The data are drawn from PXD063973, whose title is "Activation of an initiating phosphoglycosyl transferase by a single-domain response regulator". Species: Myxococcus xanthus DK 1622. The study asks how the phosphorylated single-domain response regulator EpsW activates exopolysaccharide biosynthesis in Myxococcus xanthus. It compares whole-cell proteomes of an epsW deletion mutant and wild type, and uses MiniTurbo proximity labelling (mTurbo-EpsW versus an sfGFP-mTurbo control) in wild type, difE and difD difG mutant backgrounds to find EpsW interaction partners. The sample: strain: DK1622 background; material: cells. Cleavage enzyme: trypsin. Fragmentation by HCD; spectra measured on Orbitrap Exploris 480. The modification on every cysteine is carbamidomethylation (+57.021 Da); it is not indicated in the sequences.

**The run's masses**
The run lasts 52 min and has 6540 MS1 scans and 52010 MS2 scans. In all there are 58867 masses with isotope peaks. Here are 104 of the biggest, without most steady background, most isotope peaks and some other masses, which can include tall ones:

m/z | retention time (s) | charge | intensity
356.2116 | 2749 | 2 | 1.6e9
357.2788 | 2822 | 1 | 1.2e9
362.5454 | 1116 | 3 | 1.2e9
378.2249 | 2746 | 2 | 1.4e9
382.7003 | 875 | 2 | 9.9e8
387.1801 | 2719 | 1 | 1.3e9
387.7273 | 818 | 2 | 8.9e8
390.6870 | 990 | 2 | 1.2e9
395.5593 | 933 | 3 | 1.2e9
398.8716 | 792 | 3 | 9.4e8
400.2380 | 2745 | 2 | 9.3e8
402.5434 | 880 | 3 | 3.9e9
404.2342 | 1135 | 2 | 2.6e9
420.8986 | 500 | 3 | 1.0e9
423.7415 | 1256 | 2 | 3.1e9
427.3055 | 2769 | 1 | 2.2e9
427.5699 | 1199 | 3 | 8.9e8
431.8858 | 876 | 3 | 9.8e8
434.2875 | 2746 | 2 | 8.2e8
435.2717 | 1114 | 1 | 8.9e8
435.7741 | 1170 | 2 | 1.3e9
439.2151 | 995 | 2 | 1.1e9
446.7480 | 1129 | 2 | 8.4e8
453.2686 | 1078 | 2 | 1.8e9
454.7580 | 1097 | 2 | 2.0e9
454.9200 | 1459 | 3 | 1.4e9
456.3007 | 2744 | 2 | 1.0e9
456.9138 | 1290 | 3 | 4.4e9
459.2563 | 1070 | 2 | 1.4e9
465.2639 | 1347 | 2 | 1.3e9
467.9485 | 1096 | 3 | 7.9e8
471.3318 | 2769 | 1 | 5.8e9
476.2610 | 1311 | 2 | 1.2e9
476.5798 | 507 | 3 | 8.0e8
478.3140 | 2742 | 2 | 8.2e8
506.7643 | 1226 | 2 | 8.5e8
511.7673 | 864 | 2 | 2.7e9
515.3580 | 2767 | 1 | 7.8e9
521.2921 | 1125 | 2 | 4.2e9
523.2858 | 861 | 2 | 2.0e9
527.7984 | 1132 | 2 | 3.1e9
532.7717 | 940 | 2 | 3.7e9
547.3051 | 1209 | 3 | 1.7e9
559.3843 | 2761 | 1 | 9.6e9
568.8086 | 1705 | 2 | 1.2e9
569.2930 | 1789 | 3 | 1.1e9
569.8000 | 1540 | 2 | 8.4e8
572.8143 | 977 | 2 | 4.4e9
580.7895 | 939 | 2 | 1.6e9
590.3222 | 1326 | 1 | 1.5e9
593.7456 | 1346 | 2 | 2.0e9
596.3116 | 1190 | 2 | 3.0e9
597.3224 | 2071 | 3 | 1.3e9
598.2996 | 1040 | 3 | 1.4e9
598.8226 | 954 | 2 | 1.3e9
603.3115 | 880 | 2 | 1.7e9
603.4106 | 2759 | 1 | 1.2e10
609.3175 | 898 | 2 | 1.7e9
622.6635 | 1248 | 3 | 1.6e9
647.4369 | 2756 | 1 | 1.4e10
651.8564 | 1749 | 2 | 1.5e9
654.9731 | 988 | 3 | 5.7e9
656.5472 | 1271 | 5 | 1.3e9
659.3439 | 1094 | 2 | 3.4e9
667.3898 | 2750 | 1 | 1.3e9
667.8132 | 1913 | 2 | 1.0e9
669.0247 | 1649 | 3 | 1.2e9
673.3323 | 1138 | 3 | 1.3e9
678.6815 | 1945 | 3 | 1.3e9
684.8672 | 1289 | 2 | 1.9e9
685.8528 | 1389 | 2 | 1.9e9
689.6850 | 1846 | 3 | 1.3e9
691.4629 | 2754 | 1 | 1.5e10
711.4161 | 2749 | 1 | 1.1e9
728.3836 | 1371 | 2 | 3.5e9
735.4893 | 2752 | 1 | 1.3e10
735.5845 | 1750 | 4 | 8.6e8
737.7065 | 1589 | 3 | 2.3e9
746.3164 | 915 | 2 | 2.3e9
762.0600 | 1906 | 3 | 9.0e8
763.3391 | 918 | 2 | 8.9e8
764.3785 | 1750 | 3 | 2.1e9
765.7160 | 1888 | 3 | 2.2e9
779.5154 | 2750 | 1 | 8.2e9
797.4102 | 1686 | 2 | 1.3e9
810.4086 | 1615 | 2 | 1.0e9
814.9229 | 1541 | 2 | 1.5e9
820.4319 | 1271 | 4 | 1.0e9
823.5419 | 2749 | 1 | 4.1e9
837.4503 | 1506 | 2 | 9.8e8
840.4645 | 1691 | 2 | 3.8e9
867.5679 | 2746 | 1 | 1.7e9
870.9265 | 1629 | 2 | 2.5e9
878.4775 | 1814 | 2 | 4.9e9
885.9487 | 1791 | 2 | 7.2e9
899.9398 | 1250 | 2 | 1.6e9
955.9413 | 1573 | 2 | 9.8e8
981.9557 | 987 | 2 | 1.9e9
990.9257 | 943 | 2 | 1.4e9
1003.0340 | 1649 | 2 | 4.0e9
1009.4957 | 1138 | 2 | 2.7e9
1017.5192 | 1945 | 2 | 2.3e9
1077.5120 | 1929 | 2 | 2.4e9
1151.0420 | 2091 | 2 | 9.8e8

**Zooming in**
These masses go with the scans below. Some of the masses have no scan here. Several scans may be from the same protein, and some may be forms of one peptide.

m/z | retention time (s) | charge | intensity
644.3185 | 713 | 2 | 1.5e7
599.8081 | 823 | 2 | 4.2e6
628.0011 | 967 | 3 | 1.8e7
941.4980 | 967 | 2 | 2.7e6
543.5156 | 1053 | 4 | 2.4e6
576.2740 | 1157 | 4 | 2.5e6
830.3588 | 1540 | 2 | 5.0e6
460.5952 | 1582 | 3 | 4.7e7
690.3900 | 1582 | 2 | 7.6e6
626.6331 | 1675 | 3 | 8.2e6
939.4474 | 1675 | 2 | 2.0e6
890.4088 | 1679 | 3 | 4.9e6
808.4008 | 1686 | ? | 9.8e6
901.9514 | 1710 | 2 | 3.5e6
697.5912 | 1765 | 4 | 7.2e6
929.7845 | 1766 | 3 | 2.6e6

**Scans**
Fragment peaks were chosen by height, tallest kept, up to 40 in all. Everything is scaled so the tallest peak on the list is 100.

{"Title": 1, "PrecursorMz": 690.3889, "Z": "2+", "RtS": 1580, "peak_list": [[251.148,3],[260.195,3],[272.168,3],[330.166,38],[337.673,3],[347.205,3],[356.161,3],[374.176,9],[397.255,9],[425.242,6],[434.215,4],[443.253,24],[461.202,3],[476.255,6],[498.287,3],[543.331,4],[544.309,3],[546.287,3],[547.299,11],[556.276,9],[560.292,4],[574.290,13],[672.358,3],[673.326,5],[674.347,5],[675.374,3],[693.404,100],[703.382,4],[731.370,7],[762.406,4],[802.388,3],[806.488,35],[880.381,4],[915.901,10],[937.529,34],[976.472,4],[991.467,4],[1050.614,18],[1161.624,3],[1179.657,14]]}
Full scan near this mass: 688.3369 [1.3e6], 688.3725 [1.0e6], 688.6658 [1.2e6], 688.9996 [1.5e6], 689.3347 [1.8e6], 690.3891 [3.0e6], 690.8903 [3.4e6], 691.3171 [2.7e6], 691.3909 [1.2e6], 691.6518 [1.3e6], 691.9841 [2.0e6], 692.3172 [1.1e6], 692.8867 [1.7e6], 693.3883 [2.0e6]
What each peak is:
ion	m/z
int HL	251.15
y2	260.20
b3	330.17
y6²⁺	347.21
int ELM	374.18
y3	397.26
b4-H2O	425.24
int PAQH	434.22
b4	443.25
int PAQHL	547.30
b5-H2O	556.28
b5	574.29
y6	693.40
y7	806.49
y8	937.53
y9	1050.61
y10	1179.66
Plausible peptides:
1. SIELMIPAQHLK, confident

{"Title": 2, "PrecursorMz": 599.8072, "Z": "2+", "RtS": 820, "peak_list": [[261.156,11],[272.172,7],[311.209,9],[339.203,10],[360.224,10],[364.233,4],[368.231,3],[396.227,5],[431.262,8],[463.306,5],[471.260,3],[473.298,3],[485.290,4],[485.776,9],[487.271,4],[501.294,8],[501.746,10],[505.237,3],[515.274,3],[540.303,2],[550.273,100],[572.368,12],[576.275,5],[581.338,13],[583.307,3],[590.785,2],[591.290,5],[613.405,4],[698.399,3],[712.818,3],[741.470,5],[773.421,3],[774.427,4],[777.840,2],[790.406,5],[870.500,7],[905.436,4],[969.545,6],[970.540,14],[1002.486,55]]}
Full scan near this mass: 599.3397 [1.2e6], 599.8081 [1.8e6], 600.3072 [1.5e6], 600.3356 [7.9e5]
What each peak is:
ion	m/z
y9²⁺	501.75
y4	505.24
y10²⁺	550.27
y5	576.28
parent-NH3²⁺	591.29
y7	790.41
y8	905.44
y9	1002.49
Plausible peptides:
1. VPPDTLASQDR, confident

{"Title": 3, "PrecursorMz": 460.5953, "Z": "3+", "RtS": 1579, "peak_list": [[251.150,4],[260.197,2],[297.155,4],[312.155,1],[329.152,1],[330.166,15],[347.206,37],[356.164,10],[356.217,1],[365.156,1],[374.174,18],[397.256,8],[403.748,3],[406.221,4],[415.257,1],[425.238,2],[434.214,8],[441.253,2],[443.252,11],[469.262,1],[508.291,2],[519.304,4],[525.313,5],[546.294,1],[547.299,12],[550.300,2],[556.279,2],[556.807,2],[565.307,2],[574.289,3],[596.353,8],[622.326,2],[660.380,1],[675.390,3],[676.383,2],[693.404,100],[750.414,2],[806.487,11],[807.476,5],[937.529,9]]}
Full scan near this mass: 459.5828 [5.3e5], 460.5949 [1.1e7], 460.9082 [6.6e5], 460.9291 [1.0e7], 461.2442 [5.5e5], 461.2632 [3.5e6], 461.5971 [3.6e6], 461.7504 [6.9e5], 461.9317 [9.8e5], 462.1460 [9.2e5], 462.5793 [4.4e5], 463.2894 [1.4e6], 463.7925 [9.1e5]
The same neutral mass as scan 1, in a different charge state and at about the same time. Shared peaks include that scan's b4, b5, y2, y3, y6, y6²⁺, y7 and y8.
What each peak is:
ion	m/z
int HL	251.15
y2	260.20
int PAQ	297.16
b3-H2O	312.16
b3	330.17
y6²⁺	347.21
int ELM-H2O	356.16
int IEL	356.22
int ELM	374.17
y3	397.26
y7²⁺	403.75
a4	415.26
b4-H2O	425.24
int PAQH	434.21
b4	443.25
y4-NH3	508.29
y4	525.31
a5	546.29
int PAQHL	547.30
b5-H2O	556.28
b5	574.29
y5	596.35
y6-NH3	676.38
y6	693.40
y7	806.49
y8	937.53
Plausible peptides:
1. SIELMIPAQHLK, confident

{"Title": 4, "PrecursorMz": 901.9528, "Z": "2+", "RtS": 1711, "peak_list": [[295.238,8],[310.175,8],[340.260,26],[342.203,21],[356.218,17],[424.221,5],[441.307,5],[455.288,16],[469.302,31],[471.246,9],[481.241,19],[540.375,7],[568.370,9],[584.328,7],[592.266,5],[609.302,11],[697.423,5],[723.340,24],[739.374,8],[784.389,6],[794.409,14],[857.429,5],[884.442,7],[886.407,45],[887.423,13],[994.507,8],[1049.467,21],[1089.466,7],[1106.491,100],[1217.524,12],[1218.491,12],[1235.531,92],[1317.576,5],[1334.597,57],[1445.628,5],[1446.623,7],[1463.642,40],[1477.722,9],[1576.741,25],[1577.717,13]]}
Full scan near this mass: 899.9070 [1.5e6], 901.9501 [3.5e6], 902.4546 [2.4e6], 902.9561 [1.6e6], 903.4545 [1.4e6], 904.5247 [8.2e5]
What each peak is:
ion	m/z
y2	310.18
b3	340.26
int LEV	342.20
int LLE	356.22
y3	424.22
a4	441.31
int LLEV	455.29
b4	469.30
int LEVE	471.25
y4	481.24
a5	540.38
b5	568.37
y5-NH3	592.27
y5	609.30
b6	697.42
y6	723.34
y7	886.41
y8	1049.47
y9-NH3	1089.47
y9	1106.49
y10-H2O	1217.52
y10-NH3	1218.49
y10	1235.53
y11-NH3	1317.58
y11	1334.60
y12-H2O	1445.63
y12-NH3	1446.62
y12	1463.64
y13	1576.74
Plausible peptides:
1. LLLEVEGYYNQGNYK, confident

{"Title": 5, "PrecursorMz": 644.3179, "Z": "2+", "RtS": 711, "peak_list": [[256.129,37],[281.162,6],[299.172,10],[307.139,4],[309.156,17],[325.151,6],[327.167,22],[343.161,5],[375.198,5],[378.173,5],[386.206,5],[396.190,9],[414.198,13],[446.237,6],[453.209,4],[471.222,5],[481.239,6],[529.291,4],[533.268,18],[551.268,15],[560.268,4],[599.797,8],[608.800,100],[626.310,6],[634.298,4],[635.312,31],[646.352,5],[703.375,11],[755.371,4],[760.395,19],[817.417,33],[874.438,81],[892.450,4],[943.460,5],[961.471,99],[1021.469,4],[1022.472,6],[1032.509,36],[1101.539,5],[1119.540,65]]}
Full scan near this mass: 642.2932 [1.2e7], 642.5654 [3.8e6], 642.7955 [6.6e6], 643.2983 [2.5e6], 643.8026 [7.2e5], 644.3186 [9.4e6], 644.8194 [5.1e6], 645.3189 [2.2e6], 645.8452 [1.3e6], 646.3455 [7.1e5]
What each peak is:
ion	m/z
b3	256.13
a4	299.17
b4-H2O	309.16
b4	327.17
int PSAS	343.16
y3	375.20
a5	386.21
b5-H2O	396.19
b5	414.20
y4	446.24
b6-H2O	453.21
b6	471.22
y11²⁺	481.24
y5	533.27
y13-H2O²⁺	551.27
y13²⁺	560.27
y14-H2O²⁺	599.80
y14²⁺	608.80
parent-H2O²⁺	635.31
y6	646.35
y7	703.38
b10	755.37
y8	760.40
y9	817.42
y10	874.44
y11-H2O	943.46
y11	961.47
y12	1032.51
y13-H2O	1101.54
y13	1119.54
Plausible peptides:
1. APSASGGGGLSAAER, confident

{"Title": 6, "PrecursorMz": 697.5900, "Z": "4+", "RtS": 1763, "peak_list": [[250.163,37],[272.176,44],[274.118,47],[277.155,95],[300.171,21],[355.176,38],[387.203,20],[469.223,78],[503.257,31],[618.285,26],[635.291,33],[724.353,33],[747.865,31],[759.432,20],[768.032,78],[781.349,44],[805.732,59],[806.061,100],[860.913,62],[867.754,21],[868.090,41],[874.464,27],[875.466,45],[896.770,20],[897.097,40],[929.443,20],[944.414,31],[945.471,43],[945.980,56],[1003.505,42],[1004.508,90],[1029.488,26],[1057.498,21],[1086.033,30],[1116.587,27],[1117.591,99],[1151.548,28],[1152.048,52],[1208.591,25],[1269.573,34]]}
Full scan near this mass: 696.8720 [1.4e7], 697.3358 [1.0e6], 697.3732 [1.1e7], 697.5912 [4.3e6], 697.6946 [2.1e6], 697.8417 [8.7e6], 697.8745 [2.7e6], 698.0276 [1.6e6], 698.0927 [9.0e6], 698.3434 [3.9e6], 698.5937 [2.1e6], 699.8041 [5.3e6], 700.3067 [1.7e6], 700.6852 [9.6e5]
What each peak is:
ion	m/z
b3-H2O	355.18
int SWL	387.20
y4	503.26
y5	618.29
y10²⁺	635.29
y18³⁺	724.35
y12²⁺	747.87
y19³⁺	768.03
y6	781.35
y20³⁺	805.73
y20³⁺ M+1	806.06
y14²⁺	860.91
y21³⁺	867.75
y21³⁺ M+1	868.09
y22³⁺	896.77
y22³⁺ M+1	897.10
y15²⁺	929.44
y7	944.41
y17²⁺	1029.49
y8	1057.50
y18²⁺	1086.03
y19²⁺	1151.55
y19²⁺ M+1	1152.05
y10	1269.57
Plausible peptides:
1. VSWLMLEAHPEPKPDLYYDAQER, confident

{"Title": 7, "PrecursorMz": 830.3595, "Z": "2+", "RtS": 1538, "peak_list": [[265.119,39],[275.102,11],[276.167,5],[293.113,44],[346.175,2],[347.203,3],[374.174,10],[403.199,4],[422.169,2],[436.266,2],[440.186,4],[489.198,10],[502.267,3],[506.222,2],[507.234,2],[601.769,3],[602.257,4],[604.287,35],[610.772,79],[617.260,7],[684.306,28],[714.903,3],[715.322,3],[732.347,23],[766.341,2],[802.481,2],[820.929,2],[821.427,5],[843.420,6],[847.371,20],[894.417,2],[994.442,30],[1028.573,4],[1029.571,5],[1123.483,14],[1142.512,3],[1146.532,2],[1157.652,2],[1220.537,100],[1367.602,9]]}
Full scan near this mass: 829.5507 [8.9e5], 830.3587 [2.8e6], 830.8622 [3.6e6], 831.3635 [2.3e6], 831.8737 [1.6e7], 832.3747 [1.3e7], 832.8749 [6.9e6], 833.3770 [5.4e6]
What each peak is:
ion	m/z
a2	265.12
b2-H2O	275.10
y2	276.17
b2	293.11
y3	347.20
int FPE	374.17
b3-H2O	422.17
b3	440.19
int PEFD	489.20
y4	507.23
y10-H2O²⁺	601.77
y10-NH3²⁺	602.26
y5	604.29
y10²⁺	610.77
int PEFDQ	617.26
y11²⁺	684.31
y6-NH3	715.32
y6	732.35
y7	847.37
y8	994.44
y9	1123.48
y10	1220.54
y11	1367.60
Plausible peptides:
1. EYFPEFDQPCATR, confident

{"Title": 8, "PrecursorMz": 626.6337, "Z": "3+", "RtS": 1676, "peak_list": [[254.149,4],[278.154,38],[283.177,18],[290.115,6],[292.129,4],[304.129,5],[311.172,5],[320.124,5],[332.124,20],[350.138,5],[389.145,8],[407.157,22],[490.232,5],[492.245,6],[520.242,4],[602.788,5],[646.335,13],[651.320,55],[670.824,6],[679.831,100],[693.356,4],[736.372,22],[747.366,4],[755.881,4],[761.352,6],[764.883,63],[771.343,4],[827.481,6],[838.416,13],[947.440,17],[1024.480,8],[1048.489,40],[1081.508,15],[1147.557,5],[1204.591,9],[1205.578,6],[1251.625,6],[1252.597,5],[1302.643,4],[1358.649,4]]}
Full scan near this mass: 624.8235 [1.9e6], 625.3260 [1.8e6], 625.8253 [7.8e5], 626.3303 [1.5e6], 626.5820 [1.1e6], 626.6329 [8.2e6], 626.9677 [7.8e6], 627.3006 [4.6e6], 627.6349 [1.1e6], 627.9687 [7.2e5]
What each peak is:
ion	m/z
int PGV	254.15
y2	278.15
int SFG	292.13
int GPGV	311.17
b3-H2O	332.12
b3	350.14
b4-H2O	389.15
b4	407.16
y4	490.23
a5	492.25
b5	520.24
y10²⁺	602.79
y5	646.34
y11²⁺	651.32
y12-H2O²⁺	670.82
y12²⁺	679.83
y13²⁺	736.37
y14-H2O²⁺	755.88
y14²⁺	764.88
y15²⁺	838.42
y7	947.44
y8	1048.49
y9	1147.56
y12	1358.65
Plausible peptides:
1. DSFGLGPGVTWDRPDMK, confident

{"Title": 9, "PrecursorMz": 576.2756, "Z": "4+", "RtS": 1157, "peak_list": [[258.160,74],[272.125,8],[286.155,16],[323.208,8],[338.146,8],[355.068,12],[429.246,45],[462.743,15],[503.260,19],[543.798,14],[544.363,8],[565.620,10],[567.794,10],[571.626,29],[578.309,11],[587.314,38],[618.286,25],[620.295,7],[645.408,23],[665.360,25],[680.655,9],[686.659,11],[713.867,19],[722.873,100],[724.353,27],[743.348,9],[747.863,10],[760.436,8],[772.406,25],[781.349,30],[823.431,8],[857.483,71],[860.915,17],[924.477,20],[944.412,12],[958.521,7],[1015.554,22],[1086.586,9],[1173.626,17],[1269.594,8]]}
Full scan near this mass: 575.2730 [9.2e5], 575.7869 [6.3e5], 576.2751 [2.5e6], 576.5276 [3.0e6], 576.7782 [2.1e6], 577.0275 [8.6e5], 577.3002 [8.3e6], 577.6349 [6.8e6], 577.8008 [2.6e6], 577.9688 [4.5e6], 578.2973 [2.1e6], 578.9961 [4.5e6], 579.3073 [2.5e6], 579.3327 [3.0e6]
Against scan 6, the neutral mass is about 485.26 Da lighter. The peaks in common include scan 6's y4, y5, y6, y7, y12²⁺, y14²⁺ and y18³⁺.
What each peak is:
ion	m/z
y2-H2O	286.16
int PKP	323.21
int EAH	338.15
y4	503.26
y5	618.29
y17³⁺	686.66
y18³⁺	724.35
y12²⁺	747.86
y6	781.35
y14²⁺	860.92
y7	944.41
Plausible peptides:
1. MLEAHPEPKPDLYYDAQER, confident

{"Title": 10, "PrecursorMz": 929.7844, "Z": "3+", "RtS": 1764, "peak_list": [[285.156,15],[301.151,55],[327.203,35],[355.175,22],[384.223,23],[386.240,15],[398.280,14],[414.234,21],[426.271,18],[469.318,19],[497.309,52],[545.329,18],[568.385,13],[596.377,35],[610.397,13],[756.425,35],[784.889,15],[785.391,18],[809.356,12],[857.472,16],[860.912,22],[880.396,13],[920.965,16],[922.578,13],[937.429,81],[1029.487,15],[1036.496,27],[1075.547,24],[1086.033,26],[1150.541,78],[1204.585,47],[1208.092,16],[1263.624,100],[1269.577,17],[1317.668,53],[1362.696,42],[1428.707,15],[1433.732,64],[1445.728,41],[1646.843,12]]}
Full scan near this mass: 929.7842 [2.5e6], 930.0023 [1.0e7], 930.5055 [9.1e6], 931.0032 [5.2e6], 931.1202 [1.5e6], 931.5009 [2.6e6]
Same neutral mass as scan 6, in a different charge state and at about the same time. The peaks in common include that scan's y10, y14²⁺, y17²⁺ and y18²⁺.
What each peak is:
ion	m/z
b3-H2O	355.18
y14²⁺	860.91
y17²⁺	1029.49
y18²⁺	1086.03
y20²⁺	1208.09
y10	1269.58
Plausible peptides:
1. VSWLMLEAHPEPKPDLYYDAQER, tentative
Further peaks fit a co-eluting peptide: LVGGVAVINVGAATETEMK/2 at m/z 930.00, with b4 327.20, b5 426.27, b6 497.31, b7 596.38, b10 922.58, y9 937.43, y10 1036.50, y11 1150.54, y12 1263.62, y13 1362.70, y14 1433.73, y17 1646.84

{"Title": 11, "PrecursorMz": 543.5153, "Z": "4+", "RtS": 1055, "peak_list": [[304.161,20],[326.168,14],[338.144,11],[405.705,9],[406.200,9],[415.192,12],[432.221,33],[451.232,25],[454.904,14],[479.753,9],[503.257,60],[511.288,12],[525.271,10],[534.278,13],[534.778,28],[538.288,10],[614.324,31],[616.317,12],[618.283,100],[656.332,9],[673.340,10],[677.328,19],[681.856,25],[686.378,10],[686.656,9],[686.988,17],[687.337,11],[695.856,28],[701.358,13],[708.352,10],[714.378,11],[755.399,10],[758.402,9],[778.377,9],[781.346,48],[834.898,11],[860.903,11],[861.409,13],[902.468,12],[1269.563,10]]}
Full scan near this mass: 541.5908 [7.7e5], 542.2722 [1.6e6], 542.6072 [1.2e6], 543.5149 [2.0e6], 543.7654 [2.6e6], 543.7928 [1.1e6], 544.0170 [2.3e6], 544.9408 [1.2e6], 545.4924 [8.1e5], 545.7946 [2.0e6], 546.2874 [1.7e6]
Relative to scan 9, this peptide measures about 131.04 Da lighter. Recurring here: that scan's y4, y5, y6, y14²⁺ and y17³⁺.
What each peak is:
ion	m/z
y2	304.16
int PDL	326.17
int EAH	338.14
y3-NH3	415.19
y3	432.22
b4	451.23
y4	503.26
b11²⁺	614.32
y5	618.28
b6	677.33
y17³⁺	686.66
y17³⁺ M+1	686.99
b12-NH3²⁺	687.34
b12²⁺	695.86
int PKPDLY	714.38
y6	781.35
b14²⁺	834.90
y14²⁺	860.90
b15-H2O²⁺	861.41
b8	902.47
y10	1269.56
Plausible peptides:
1. LEAHPEPKPDLYYDAQER, confident

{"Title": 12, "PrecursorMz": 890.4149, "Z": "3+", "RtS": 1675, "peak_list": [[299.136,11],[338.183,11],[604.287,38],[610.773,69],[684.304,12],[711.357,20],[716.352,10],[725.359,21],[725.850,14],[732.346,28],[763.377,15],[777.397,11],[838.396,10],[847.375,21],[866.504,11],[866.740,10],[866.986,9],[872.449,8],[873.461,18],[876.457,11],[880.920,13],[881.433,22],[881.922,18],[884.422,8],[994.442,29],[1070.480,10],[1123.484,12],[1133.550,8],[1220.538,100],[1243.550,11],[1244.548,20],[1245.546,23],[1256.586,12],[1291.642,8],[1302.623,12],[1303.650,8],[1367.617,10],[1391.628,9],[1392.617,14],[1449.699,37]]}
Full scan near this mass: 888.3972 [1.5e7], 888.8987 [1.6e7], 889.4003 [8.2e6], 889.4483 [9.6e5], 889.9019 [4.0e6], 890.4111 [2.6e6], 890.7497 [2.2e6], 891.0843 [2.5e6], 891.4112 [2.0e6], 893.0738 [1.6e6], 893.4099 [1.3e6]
Against scan 7, the neutral mass is about 1009.52 Da heavier. The peaks in common include scan 7's y6, y7, y8, y9, y10, y10²⁺, y11 and y11²⁺. Shifted by that mass: scan 7's b2 to 1302.62 (b12 here), b3 to 1449.70 (b13 here).
What each peak is:
ion	m/z
b4-H2O	299.14
y5	604.29
y10²⁺	610.77
y11²⁺	684.30
b13-H2O²⁺	716.35
b13²⁺	725.36
y6	732.35
b15²⁺	838.40
y7	847.38
parent-H2O³⁺	884.42
y8	994.44
y9	1123.48
y10	1220.54
b12	1302.62
y11	1367.62
b13	1449.70
Plausible peptides:
1. SASATLDHVKEYFPEFDQPCATR, fairly confident

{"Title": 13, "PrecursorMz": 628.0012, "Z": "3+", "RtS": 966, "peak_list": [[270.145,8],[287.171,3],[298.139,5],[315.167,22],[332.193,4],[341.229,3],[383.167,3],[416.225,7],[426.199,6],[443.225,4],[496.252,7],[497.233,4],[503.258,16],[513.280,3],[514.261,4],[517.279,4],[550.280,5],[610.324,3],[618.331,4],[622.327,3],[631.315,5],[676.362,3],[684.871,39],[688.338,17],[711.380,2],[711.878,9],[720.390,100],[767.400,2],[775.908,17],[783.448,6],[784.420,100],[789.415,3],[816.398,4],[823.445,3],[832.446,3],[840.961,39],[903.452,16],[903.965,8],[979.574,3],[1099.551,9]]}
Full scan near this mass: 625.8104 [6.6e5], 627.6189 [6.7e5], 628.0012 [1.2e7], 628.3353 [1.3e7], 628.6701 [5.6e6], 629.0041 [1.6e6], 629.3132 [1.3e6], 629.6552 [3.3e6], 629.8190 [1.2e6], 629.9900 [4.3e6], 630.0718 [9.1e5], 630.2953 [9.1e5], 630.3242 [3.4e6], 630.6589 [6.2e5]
What each peak is:
ion	m/z
a3	287.17
b3-NH3	298.14
b3	315.17
int ALR	341.23
y4	416.23
b4-NH3	426.20
b4	443.23
b5-H2O	496.25
b5-NH3	497.23
y5	503.26
b5	514.26
y11²⁺	550.28
b6-NH3	610.32
parent-NH3³⁺	622.33
y6	631.32
y13-NH3²⁺	676.36
y13²⁺	684.87
y7	688.34
y14-H2O²⁺	711.38
y14-NH3²⁺	711.88
y14²⁺	720.39
y15-NH3²⁺	775.91
b7	783.45
y15²⁺	784.42
y8	816.40
y16-NH3²⁺	832.45
y16²⁺	840.96
b9	979.57
y11	1099.55
Plausible peptides:
1. SNLQALRPVSQGQSGSRP, confident

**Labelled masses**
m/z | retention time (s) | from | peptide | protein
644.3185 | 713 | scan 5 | APSASGGGGLSAAER | FHA domain protein (Q1DCK5)
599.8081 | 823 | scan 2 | VPPDTLASQDR | FHA domain protein (Q1DCK5)
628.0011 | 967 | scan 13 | SNLQALRPVSQGQSGSRP | FHA domain protein (Q1DCK5)
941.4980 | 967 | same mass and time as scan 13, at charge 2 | SNLQALRPVSQGQSGSRP | FHA domain protein (Q1DCK5)
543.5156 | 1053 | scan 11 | LEAHPEPKPDLYYDAQER | FHA domain protein (Q1DCK5)
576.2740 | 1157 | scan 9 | MLEAHPEPKPDLYYDAQER | FHA domain protein (Q1DCK5)
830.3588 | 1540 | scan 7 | EYFPEFDQPCATR | FHA domain protein (Q1DCK5)
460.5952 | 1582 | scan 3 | SIELMIPAQHLK | FHA domain protein (Q1DCK5)
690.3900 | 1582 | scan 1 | SIELMIPAQHLK | FHA domain protein (Q1DCK5)
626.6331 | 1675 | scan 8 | DSFGLGPGVTWDRPDMK | FHA domain protein (Q1DCK5)
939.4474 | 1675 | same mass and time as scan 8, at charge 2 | DSFGLGPGVTWDRPDMK | FHA domain protein (Q1DCK5)
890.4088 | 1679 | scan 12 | SASATLDHVKEYFPEFDQPCATR | FHA domain protein (Q1DCK5)
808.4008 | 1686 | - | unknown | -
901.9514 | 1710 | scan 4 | LLLEVEGYYNQGNYK | FHA domain protein (Q1DCK5)
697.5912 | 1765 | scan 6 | VSWLMLEAHPEPKPDLYYDAQER | FHA domain protein (Q1DCK5)
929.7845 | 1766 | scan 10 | VSWLMLEAHPEPKPDLYYDAQER (uncertain) | FHA domain protein (Q1DCK5), if the peptide is right

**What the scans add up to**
- Scans 1, 2, 3, 4, 5, 6, 7, 8, 9, 11, 12 and 13: 11 peptides of FHA domain protein (MXAN_1361, Q1DCK5). These scans cover residues 156-173, 201-215, 286-302, 342-364, 439-461 and 476-513 of its 523 residues. Scan 10 may belong here too.